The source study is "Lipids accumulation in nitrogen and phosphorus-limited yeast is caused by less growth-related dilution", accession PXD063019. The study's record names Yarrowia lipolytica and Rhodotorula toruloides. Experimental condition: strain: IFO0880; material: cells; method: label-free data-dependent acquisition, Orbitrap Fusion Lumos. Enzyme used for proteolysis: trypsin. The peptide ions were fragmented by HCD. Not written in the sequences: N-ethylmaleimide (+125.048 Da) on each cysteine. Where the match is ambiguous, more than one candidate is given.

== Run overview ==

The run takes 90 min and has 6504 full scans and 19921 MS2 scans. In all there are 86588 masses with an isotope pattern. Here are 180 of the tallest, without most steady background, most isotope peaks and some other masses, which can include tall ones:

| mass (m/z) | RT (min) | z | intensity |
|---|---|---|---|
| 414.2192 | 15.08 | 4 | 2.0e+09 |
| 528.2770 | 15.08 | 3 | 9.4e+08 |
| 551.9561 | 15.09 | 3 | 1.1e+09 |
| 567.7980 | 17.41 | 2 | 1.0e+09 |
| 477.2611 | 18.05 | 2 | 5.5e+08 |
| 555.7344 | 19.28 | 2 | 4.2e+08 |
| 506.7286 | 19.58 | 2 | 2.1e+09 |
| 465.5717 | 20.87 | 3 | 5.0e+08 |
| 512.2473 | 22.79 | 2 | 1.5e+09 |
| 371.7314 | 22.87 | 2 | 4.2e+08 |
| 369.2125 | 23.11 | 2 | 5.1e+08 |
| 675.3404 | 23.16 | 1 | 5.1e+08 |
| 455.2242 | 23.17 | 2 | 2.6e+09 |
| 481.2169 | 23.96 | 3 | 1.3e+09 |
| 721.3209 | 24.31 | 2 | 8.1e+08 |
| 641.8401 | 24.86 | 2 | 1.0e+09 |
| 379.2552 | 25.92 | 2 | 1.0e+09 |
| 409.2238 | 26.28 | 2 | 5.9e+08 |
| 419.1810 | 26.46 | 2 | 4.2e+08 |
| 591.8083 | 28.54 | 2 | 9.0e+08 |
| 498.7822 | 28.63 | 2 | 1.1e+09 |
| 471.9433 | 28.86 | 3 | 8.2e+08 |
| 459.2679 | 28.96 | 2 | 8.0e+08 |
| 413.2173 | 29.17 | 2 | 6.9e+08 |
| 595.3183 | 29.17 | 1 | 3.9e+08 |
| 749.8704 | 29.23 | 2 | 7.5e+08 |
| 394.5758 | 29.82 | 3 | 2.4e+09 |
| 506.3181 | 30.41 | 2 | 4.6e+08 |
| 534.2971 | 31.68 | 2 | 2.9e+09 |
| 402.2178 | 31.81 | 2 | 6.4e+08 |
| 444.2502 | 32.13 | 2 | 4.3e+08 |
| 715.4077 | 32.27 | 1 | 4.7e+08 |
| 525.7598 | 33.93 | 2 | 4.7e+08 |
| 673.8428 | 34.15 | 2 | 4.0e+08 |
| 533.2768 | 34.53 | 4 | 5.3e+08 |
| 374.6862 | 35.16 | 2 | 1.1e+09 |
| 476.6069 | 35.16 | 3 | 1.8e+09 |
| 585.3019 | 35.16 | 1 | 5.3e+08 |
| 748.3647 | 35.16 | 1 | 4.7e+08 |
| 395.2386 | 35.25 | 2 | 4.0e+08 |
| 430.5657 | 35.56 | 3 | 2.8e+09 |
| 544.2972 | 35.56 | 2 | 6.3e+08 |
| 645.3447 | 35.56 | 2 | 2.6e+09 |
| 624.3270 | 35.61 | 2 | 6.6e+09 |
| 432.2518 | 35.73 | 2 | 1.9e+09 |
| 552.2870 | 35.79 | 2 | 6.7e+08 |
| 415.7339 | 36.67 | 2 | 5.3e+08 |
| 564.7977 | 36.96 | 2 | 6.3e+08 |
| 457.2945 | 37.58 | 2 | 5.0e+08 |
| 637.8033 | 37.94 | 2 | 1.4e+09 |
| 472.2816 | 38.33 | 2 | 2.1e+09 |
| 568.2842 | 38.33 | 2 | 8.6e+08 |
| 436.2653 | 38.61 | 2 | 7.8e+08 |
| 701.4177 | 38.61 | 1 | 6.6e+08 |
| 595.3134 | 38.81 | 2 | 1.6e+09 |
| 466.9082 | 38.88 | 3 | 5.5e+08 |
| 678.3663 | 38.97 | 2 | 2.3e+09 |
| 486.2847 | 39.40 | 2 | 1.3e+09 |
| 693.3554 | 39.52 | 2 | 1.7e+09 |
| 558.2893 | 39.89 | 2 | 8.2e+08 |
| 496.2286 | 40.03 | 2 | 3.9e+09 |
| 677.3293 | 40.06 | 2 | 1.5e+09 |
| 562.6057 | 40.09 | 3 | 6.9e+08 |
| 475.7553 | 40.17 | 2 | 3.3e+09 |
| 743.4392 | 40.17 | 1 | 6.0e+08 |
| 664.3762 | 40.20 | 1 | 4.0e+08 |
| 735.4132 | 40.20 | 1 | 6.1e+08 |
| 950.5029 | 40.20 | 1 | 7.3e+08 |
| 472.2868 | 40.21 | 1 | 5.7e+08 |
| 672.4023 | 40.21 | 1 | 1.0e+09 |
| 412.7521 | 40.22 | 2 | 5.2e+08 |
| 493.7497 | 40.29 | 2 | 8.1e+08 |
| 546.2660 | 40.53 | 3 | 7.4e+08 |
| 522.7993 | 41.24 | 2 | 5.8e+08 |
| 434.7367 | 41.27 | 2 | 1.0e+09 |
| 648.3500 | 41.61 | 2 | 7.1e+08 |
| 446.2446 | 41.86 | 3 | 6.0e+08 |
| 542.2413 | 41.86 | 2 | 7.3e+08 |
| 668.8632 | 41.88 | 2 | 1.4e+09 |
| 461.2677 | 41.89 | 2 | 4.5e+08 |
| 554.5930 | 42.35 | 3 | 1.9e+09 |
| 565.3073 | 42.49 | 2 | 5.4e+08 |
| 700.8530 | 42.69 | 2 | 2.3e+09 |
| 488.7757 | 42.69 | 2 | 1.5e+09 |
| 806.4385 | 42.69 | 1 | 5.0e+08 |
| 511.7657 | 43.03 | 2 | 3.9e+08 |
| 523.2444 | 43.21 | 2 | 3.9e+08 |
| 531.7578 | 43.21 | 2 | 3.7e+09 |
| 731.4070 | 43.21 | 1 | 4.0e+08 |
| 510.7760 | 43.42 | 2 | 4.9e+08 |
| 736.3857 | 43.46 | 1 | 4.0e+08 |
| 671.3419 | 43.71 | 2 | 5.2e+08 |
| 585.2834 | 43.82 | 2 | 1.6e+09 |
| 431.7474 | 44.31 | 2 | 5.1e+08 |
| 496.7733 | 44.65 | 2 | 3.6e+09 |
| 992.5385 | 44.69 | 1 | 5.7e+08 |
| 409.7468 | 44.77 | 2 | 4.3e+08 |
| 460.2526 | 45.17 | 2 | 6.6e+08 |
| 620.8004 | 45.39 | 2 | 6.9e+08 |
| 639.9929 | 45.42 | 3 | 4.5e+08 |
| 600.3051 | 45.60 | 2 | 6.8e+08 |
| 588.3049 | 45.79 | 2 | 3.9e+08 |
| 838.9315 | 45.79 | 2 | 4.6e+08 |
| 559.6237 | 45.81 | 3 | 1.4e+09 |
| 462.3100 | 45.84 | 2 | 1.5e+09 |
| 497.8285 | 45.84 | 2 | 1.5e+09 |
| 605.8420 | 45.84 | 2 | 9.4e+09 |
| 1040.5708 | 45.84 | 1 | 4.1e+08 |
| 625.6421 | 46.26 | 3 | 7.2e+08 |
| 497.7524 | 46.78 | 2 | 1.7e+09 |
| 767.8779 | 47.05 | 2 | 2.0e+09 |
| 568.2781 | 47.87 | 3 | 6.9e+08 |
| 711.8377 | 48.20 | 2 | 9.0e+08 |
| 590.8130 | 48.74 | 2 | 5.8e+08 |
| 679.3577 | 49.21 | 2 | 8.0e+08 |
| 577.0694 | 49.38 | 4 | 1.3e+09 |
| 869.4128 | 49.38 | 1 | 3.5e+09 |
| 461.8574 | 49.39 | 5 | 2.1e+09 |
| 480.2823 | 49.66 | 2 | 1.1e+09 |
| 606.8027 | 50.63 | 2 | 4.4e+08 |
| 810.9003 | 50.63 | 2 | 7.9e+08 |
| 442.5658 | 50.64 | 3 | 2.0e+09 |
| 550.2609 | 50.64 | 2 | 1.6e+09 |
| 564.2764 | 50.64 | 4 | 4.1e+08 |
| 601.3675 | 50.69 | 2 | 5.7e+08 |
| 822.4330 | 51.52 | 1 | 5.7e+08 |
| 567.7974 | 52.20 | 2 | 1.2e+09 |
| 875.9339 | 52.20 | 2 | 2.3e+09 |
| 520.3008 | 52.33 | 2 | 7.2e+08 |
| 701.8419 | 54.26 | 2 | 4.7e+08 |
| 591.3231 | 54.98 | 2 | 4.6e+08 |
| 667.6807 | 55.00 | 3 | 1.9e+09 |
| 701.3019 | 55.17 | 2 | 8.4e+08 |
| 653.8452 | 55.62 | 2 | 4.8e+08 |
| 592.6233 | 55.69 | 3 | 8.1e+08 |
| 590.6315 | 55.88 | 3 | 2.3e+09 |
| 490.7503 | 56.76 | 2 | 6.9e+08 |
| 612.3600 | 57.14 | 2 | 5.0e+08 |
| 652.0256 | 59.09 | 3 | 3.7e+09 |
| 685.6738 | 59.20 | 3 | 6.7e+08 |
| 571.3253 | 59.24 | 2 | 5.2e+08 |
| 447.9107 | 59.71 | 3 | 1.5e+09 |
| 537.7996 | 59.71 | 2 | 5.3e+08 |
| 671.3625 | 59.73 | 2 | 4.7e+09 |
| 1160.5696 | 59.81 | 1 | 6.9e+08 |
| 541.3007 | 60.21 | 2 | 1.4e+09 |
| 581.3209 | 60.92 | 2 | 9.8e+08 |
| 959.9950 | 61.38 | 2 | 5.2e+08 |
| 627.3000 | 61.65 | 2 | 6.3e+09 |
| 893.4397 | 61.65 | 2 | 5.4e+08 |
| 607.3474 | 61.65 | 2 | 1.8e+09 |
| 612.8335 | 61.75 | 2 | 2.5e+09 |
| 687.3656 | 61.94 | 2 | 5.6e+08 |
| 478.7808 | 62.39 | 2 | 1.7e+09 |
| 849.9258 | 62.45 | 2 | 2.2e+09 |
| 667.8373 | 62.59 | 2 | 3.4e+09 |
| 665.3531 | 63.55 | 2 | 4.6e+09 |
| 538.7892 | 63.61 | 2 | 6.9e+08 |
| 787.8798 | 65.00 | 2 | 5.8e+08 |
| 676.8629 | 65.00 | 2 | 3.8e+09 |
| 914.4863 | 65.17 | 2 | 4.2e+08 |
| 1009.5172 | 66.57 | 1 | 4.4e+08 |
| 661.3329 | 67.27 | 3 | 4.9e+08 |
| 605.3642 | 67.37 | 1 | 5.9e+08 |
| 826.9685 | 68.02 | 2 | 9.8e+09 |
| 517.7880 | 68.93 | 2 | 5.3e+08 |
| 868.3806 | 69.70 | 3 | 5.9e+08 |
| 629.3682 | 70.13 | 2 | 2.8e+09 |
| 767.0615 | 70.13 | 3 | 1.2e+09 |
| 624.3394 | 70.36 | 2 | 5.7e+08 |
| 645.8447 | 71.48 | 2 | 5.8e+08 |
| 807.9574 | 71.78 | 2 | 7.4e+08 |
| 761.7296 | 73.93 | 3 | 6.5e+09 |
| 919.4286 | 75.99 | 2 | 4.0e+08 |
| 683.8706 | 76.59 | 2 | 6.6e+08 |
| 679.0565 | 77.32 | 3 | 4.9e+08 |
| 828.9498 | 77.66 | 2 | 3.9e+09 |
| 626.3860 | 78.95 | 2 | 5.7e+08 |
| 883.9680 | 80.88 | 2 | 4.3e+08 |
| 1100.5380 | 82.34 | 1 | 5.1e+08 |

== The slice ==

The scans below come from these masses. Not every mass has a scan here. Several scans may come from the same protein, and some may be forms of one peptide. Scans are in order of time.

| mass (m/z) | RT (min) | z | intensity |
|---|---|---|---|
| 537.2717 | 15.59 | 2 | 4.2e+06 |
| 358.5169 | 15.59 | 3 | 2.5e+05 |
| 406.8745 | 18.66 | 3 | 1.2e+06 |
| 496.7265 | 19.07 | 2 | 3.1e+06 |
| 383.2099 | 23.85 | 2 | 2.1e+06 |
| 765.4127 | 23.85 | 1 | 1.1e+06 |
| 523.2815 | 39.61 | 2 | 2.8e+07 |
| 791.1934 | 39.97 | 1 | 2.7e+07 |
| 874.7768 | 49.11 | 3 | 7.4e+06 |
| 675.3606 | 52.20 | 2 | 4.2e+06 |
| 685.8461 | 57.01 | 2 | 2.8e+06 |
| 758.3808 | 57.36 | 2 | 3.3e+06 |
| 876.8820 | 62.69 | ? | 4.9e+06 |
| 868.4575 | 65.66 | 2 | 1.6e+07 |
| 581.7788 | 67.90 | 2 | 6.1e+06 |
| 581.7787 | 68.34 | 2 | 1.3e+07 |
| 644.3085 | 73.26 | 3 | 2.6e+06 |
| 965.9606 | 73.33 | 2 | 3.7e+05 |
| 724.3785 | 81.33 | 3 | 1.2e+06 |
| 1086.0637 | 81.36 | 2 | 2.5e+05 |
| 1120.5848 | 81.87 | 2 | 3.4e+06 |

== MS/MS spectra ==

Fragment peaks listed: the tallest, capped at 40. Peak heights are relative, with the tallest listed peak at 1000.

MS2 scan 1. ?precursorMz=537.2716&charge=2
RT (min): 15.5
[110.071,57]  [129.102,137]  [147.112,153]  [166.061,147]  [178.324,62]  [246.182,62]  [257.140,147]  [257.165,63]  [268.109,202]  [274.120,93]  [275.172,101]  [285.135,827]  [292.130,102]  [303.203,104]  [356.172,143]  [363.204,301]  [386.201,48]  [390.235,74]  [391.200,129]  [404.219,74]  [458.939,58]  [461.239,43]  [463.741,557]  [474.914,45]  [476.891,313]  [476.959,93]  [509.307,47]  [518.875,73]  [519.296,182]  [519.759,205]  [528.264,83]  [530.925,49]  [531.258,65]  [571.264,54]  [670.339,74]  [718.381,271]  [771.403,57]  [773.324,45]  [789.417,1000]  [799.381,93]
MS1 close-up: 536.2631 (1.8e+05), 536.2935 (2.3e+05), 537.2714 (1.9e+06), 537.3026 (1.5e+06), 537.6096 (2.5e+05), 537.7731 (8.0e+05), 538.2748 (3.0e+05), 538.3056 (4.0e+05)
First choice: FHASQVEQK
Confidence: very high
Peaks accounted for:
H immonium: 110.071
y(1)-H2O: 129.102
y(1): 147.112
a(2): 257.140
y(2): 275.172
b(2): 285.135
b(3): 356.172
y(3)-H2O: 386.201
y(3): 404.219
y(8)++: 463.741
p-H2O++: 528.264
b(5): 571.264
b(6): 670.339
y(6): 718.381
y(7)-H2O: 771.403
y(7): 789.417
b(7): 799.381

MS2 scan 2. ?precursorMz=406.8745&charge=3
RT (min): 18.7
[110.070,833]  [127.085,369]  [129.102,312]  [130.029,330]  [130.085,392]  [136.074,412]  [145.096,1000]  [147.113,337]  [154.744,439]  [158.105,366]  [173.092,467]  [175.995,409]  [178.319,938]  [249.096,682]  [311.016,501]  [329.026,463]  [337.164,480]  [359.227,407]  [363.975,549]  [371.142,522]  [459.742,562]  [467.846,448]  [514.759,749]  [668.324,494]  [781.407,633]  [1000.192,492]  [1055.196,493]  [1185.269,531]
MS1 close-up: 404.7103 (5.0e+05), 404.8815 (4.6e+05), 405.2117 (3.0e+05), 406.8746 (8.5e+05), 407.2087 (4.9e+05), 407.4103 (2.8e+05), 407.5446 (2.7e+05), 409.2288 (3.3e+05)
First choice: none found

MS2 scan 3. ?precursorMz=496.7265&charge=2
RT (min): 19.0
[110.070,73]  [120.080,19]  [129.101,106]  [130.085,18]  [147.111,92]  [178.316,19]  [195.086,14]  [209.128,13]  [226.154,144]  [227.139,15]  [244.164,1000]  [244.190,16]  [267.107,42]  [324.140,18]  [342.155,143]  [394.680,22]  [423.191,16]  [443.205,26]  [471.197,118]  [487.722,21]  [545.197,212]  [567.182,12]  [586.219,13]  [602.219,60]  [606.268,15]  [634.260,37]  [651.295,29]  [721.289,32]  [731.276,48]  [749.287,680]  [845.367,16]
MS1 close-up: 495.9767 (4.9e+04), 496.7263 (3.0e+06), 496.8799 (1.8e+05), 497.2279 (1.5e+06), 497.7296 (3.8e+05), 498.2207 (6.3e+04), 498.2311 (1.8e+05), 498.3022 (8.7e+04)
First choice: FGHEYDPK
Confidence: very high
Peaks accounted for:
H immonium: 110.070
F immonium: 120.080
y(1)-H2O: 129.101
y(1)-NH3: 130.085
y(1): 147.111
GH internal: 195.086
y(2)-H2O: 226.154
y(2)-NH3: 227.139
y(2): 244.164
HE internal: 267.107
b(3)-H2O: 324.140
b(3): 342.155
y(6)++: 394.680
y(7)++: 423.191
a(4): 443.205
b(4): 471.197
p-H2O++: 487.722
HEYD internal: 545.197
a(5): 606.268
b(5): 634.260
y(5): 651.295
a(6): 721.289
b(6)-H2O: 731.276
b(6): 749.287
y(7): 845.367

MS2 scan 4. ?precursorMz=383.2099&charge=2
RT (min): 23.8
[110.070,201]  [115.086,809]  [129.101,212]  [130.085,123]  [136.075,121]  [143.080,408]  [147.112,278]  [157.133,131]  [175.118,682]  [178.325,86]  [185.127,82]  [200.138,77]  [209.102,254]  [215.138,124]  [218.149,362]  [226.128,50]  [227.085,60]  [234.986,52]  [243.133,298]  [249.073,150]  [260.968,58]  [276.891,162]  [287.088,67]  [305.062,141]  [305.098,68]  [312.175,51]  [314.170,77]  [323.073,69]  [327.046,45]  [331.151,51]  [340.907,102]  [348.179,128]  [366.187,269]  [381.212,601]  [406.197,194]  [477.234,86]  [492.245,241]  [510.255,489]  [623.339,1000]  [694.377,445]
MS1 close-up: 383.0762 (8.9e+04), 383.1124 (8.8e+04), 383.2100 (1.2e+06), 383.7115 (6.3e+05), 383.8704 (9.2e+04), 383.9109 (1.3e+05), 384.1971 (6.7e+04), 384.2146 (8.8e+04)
First choice: AALEYAK
Confidence: high
Peaks accounted for:
a(2): 115.086
y(1)-H2O: 129.101
y(1)-NH3: 130.085
Y immonium: 136.075
b(2): 143.080
y(1): 147.112
AL-CO internal: 157.133
AL internal: 185.127
y(2)-H2O: 200.138
LE-CO internal: 215.138
y(2): 218.149
LE internal: 243.133
y(5)++: 312.175
ALE internal: 314.170
y(3): 381.212
LEY internal: 406.197
ALEY internal: 477.234
y(4)-H2O: 492.245
y(4): 510.255
y(5): 623.339
y(6): 694.377

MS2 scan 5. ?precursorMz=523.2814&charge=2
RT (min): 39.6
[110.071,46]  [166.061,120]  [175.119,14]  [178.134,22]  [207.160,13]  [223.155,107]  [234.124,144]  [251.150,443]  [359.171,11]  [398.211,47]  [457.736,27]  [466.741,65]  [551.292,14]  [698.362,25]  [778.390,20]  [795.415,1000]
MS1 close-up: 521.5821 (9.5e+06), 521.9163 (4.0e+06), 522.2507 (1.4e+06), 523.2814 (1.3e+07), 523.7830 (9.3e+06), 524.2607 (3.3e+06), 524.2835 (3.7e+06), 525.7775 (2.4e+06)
First choice: LHPFNVYR
Confidence: very high
Peaks accounted for:
H immonium: 110.071
y(1): 175.119
a(2): 223.155
b(2): 251.150
PFN internal: 359.171
y(6)++: 398.211
y(7)++: 466.741
y(4): 551.292
y(5): 698.362
y(6)-NH3: 778.390
y(6): 795.415

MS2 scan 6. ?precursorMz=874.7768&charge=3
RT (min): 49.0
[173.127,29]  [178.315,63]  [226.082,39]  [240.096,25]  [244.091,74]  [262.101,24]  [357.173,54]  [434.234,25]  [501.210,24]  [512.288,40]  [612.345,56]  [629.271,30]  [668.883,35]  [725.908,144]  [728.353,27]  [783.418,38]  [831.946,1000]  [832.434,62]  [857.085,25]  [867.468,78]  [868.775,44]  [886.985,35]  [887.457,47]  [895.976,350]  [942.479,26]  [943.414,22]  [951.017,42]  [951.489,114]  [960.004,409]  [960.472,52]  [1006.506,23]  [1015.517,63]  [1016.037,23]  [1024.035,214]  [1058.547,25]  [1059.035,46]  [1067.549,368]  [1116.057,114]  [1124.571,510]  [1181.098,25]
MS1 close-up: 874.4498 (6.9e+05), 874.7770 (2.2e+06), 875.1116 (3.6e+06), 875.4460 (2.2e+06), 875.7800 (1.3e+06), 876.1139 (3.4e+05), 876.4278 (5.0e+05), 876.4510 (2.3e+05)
First choice: SSSINSQQQPDNLSLRPPGSVSPAR
Confidence: very high
Peaks accounted for:
b(3)-H2O: 244.091
b(3): 262.101
b(4)-H2O: 357.173
y(9)++: 434.234
y(10)++: 512.288
y(12)++: 612.345
y(13)++: 668.883
y(14)++: 725.908
y(15)++: 783.418
y(16)++: 831.946
y(9): 867.468
p-H2O+++: 868.775
y(17)-NH3++: 887.457
y(17)++: 895.976
b(9)-NH3: 943.414
y(18)-NH3++: 951.489
y(18)++: 960.004
y(19)-NH3++: 1015.517
y(19)++: 1024.035
y(20)-H2O++: 1058.547
y(20)-NH3++: 1059.035
y(20)++: 1067.549
y(21)-NH3++: 1116.057
y(21)++: 1124.571

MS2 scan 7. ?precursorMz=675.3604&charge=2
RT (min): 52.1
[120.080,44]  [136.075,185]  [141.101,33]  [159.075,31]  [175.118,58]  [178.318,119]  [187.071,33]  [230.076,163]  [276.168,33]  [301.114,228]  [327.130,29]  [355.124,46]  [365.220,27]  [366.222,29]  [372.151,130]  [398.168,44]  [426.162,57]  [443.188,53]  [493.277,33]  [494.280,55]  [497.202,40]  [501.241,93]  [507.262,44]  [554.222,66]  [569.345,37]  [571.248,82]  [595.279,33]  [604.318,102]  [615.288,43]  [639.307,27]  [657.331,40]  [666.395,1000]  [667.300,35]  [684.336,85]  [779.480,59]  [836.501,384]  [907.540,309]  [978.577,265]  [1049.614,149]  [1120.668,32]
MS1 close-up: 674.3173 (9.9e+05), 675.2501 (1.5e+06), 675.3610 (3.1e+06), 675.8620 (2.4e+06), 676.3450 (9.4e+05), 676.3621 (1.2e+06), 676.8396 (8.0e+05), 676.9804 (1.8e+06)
First choice: NDAAAAGLPPSPLR
Confidence: very high
Peaks accounted for:
DA-CO internal: 159.075
y(1): 175.118
DA internal: 187.071
b(2): 230.076
b(3): 301.114
b(4)-NH3: 355.124
GLPP internal: 365.220
b(4): 372.151
b(5)-NH3: 426.162
b(5): 443.188
b(6)-NH3: 497.202
b(7)-NH3: 554.222
y(5): 569.345
b(7): 571.248
y(6): 666.395
b(8)-NH3: 667.300
b(8): 684.336
y(7): 779.480
y(8): 836.501
y(9): 907.540
y(10): 978.577
y(11): 1049.614
y(12): 1120.668

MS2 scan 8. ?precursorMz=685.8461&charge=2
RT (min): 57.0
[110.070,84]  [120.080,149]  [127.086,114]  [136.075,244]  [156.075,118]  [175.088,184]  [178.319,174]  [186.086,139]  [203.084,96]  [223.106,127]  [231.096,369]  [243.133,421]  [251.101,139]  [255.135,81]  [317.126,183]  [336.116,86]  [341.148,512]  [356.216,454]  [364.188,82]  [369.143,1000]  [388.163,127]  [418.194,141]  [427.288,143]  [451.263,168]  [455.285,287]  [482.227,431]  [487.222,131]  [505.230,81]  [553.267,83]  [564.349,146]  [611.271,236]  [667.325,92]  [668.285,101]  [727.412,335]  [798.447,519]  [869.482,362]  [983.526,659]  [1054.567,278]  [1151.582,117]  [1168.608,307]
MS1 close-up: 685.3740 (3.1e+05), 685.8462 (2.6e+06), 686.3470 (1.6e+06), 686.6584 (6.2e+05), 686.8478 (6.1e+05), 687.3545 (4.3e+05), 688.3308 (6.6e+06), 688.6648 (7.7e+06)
First choice: AMNANAAYIYIR
Confidence: very high
Peaks accounted for:
Y immonium: 136.075
a(2): 175.088
b(2): 203.084
b(3): 317.126
b(4): 388.163
y(3): 451.263
y(4): 564.349
y(5): 727.412
y(6): 798.447
y(7): 869.482
y(8): 983.526
y(9): 1054.567
y(10)-NH3: 1151.582
y(10): 1168.608

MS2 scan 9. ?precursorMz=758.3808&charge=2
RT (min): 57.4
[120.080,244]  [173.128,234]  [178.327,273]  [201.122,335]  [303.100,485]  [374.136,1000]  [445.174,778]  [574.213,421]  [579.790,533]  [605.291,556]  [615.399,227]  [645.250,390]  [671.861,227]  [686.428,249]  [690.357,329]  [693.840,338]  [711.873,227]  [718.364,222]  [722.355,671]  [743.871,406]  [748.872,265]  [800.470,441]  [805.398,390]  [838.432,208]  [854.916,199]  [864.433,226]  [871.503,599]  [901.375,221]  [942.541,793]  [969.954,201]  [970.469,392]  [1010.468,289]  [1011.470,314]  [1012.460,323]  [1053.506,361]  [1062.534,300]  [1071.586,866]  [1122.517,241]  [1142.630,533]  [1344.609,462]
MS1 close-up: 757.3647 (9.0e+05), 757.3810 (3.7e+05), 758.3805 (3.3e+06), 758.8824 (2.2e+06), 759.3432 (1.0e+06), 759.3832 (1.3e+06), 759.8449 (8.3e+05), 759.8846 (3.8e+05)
First choice: (+42.01)-MEAAEAANAAIQRK
Confidence: very high
Peaks accounted for:
b(2): 303.100
b(3): 374.136
b(4): 445.174
b(5): 574.213
y(5): 615.399
b(6): 645.250
y(13)++: 671.861
y(6): 686.428
y(7): 800.470
y(8): 871.503
b(9): 901.375
y(9): 942.541
y(10): 1071.586
y(11): 1142.630

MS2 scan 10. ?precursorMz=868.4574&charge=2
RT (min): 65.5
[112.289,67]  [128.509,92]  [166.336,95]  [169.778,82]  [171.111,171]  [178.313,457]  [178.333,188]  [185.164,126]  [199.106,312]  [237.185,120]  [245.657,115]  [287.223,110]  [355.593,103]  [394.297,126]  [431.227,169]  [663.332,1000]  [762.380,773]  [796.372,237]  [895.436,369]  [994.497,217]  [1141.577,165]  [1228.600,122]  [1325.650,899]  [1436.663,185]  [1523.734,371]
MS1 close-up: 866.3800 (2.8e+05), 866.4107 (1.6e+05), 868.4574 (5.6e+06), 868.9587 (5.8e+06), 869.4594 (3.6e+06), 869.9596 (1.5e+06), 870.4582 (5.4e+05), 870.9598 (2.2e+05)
First choice: LVPTPSFVVTASSSTDK
Confidence: high
Peaks accounted for:
PT-CO internal: 171.111
a(2): 185.164
PT internal: 199.106
PSFV internal: 431.227
y(13)++: 663.332
y(15)++: 762.380
y(8): 796.372
y(9): 895.436
y(10): 994.497
y(11): 1141.577
y(12): 1228.600
y(13): 1325.650
y(15): 1523.734

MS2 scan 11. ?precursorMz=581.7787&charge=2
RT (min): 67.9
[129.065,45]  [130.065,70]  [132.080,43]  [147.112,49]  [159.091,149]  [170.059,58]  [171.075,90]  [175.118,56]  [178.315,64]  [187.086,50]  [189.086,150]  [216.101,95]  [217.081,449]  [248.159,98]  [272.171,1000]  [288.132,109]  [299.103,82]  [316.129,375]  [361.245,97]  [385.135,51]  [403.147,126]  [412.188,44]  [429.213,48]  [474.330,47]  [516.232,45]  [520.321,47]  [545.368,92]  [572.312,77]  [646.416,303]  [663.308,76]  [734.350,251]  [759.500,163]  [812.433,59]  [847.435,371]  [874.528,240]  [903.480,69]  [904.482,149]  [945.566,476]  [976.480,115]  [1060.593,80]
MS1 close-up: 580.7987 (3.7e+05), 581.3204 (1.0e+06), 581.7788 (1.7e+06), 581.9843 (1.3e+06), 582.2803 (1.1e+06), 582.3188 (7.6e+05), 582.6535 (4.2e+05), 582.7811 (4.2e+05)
First choice: WEIAEFDPR
Confidence: very high
Peaks accounted for:
W immonium: 159.091
y(1): 175.118
y(2): 272.171
a(2): 288.132
b(2): 316.129
b(3): 429.213
y(5): 663.308
y(6): 734.350
y(7): 847.435
y(8): 976.480

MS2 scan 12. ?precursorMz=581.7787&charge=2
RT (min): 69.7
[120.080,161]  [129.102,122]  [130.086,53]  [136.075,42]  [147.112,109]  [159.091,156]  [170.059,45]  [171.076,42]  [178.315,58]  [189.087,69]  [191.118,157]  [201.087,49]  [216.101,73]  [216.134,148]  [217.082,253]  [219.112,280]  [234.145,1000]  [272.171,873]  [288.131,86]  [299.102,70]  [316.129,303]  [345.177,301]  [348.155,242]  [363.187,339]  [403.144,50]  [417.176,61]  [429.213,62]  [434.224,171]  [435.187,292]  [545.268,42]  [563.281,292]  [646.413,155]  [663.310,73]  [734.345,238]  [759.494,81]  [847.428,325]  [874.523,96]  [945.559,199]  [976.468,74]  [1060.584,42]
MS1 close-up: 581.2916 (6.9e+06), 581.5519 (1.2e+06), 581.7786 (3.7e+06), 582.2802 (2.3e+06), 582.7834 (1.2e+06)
The same precursor as scan 11, but 2 min later. Shared peaks include scan 11's b(2), b(3), y(2), y(5), y(6), y(7) and y(8).
First choice: WEIAEFDPR
Confidence: very high
Peaks accounted for:
F immonium: 120.080
W immonium: 159.091
y(2): 272.171
a(2): 288.131
b(2): 316.129
AEF internal: 348.155
b(3): 429.213
y(5): 663.310
y(6): 734.345
y(7): 847.428
y(8): 976.468

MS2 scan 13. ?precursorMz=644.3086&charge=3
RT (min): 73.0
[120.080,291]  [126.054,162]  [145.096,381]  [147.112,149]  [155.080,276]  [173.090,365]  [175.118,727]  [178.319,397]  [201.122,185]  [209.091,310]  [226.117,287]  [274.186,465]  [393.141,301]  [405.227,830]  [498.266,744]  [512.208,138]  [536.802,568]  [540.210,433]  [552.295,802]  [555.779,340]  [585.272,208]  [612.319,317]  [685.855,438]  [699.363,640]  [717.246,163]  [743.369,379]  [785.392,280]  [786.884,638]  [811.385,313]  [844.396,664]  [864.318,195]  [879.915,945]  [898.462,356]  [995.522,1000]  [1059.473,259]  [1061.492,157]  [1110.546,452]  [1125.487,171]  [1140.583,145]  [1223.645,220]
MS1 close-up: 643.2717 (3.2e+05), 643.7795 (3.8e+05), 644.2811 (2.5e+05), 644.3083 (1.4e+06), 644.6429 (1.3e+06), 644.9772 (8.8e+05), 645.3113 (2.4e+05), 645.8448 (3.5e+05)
First choice: ATADSDFLDPLSLSHADR
Confidence: very high
Peaks accounted for:
F immonium: 120.080
a(2): 145.096
b(2)-H2O: 155.080
b(2): 173.090
y(1): 175.118
LS internal: 201.122
b(3)-H2O: 226.117
y(9)++: 498.266
y(10)++: 555.779
y(5): 585.272
y(11)++: 612.319
y(12)++: 685.855
y(13)++: 743.369
y(7): 785.392
y(14)++: 786.884
y(15)++: 844.396
y(16)++: 879.915
y(8): 898.462
y(9): 995.522
y(10): 1110.546
y(11): 1223.645

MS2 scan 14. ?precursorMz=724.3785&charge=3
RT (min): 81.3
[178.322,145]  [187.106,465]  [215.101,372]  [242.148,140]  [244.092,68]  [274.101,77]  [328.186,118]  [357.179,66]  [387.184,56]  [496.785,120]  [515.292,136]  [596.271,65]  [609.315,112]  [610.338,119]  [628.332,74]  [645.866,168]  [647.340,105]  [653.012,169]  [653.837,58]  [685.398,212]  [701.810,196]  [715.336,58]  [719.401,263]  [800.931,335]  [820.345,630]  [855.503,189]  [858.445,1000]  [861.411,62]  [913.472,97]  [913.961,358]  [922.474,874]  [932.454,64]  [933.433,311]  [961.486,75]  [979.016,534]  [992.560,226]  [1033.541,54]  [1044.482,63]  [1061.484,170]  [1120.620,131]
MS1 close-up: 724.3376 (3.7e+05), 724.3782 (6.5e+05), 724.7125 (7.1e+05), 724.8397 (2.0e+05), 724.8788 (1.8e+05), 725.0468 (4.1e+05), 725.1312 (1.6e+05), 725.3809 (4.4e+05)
First choice: DVLQDYFAVQHGIGLPATAR
Confidence: very high
Peaks accounted for:
a(2): 187.106
b(2): 215.101
LQ internal: 242.148
QD internal: 244.092
b(3): 328.186
LQD internal: 357.179
y(10)++: 496.785
y(5): 515.292
y(13)++: 645.866
y(18)+++: 653.012
y(7): 685.398
y(14)++: 719.401
y(15)++: 800.931
y(9): 855.503
y(16)++: 858.445
y(17)-H2O++: 913.472
y(17)-NH3++: 913.961
y(17)++: 922.474
y(18)++: 979.016
y(10): 992.560
y(11): 1120.620

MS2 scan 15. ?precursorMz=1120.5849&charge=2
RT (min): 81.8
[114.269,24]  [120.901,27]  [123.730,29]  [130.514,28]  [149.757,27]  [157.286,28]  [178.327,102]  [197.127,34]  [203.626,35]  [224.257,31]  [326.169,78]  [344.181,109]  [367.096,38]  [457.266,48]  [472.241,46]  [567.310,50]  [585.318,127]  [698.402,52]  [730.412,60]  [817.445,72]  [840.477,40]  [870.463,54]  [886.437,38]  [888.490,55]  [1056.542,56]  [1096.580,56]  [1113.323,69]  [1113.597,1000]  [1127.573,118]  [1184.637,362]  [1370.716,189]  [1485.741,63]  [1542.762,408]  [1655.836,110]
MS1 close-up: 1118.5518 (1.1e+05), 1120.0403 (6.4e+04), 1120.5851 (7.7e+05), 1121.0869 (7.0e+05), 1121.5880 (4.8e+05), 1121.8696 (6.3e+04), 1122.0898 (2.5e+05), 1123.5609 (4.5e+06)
First choice: LTEIQIGDWAPQASGSNLLAR
Confidence: very high
Peaks accounted for:
b(2)-H2O: 197.127
b(3)-H2O: 326.169
b(3): 344.181
b(4): 457.266
TEIQ internal: 472.241
b(5)-H2O: 567.310
b(5): 585.318
b(6): 698.402
y(7): 730.412
y(8): 817.445
b(8): 870.463
y(9): 888.490
b(9): 1056.542
y(11)-NH3: 1096.580
y(11): 1113.597
b(10): 1127.573
y(12): 1184.637
y(13): 1370.716
y(14): 1485.741
y(15): 1542.762
y(16): 1655.836

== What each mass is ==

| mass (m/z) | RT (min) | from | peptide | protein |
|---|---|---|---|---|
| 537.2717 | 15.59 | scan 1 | FHASQVEQK | Sas10 C-terminal domain-containing protein (A0A2S9ZXJ6) |
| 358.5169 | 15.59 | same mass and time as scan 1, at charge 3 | FHASQVEQK | Sas10 C-terminal domain-containing protein (A0A2S9ZXJ6) |
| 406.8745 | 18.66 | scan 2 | not assigned | - |
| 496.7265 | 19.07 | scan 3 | FGHEYDPK | Sas10 C-terminal domain-containing protein (A0A2S9ZXJ6) |
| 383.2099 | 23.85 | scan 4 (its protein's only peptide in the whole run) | AALEYAK | 3-deoxy-7-phosphoheptulonate synthase (A0A2T0AFG1) (rests on one peptide) |
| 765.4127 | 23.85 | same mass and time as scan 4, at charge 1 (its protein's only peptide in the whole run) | AALEYAK | 3-deoxy-7-phosphoheptulonate synthase (A0A2T0AFG1) (rests on one peptide) |
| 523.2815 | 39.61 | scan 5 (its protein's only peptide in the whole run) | LHPFNVYR | ADC synthase (A0A0K3CFQ4) (rests on one peptide) |
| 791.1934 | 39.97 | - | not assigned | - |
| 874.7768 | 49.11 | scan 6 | SSSINSQQQPDNLSLRPPGSVSPAR | VASt domain-containing protein (A0A0K3CJ17) |
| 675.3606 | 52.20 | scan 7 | NDAAAAGLPPSPLR | BY PROTMAP: gi|472587604|gb|EMS25100.1| mRNA processing-related protein [Rhodosporidium toruloides NP11] gi|647398653|emb|CDR42756.1| RHTO0S07e03796g1_1 [Rhodosporidium toruloides] (A0A0K3CDQ3) |
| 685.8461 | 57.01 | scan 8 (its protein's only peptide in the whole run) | AMNANAAYIYIR | NADH dehydrogenase [ubiquinone] flavoprotein 1, mitochondrial (A0A061B1W3) (rests on one peptide) |
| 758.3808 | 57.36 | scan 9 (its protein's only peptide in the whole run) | (+42.01)-MEAAEAANAAIQRK | [RNA-polymerase]-subunit kinase (A0A061ARY4) (rests on one peptide) |
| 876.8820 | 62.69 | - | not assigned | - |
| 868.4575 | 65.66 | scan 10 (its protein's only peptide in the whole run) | LVPTPSFVVTASSSTDK | Nucleoporin Nup120/160-domain containing protein (A0A0K3CJT4) (rests on one peptide) |
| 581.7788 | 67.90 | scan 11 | WEIAEFDPR | BY PROTMAP: gi|472587604|gb|EMS25100.1| mRNA processing-related protein [Rhodosporidium toruloides NP11] gi|647398653|emb|CDR42756.1| RHTO0S07e03796g1_1 [Rhodosporidium toruloides] (A0A0K3CDQ3) |
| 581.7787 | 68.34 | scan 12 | WEIAEFDPR | BY PROTMAP: gi|472587604|gb|EMS25100.1| mRNA processing-related protein [Rhodosporidium toruloides NP11] gi|647398653|emb|CDR42756.1| RHTO0S07e03796g1_1 [Rhodosporidium toruloides] (A0A0K3CDQ3) |
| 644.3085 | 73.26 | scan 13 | ATADSDFLDPLSLSHADR | Sas10 C-terminal domain-containing protein (A0A2S9ZXJ6) |
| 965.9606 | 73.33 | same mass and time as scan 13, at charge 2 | ATADSDFLDPLSLSHADR | Sas10 C-terminal domain-containing protein (A0A2S9ZXJ6) |
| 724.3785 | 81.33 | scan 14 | DVLQDYFAVQHGIGLPATAR | VASt domain-containing protein (A0A0K3CJ17) |
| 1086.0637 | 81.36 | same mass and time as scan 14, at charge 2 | DVLQDYFAVQHGIGLPATAR | VASt domain-containing protein (A0A0K3CJ17) |
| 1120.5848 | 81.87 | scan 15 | LTEIQIGDWAPQASGSNLLAR | VASt domain-containing protein (A0A0K3CJ17) |

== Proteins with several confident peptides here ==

- Scans 1, 3 and 13: 3 peptides of Sas10 C-terminal domain-containing protein (AAT19DRAFT_11213, A0A2S9ZXJ6). These scans cover residues 128-135, 572-589 and 601-609 of its 803 residues.
- Scans 6, 14 and 15: 3 peptides of VASt domain-containing protein (FGENESH: predicted gene_8.201, A0A0K3CJ17). These scans cover residues 291-315, 740-760 and 1018-1037 of its 1100 residues.
- Scans 7, 11 and 12: 2 peptides of BY PROTMAP: gi|472587604|gb|EMS25100.1| mRNA processing-related protein [Rhodosporidium toruloides NP11] gi|647398653|emb|CDR42756.1| RHTO0S07e03796g1_1 [Rhodosporidium toruloides] (FGENESH: predicted gene_7.95, A0A0K3CDQ3). These scans cover residues 227-240 and 418-426 of its 453 residues.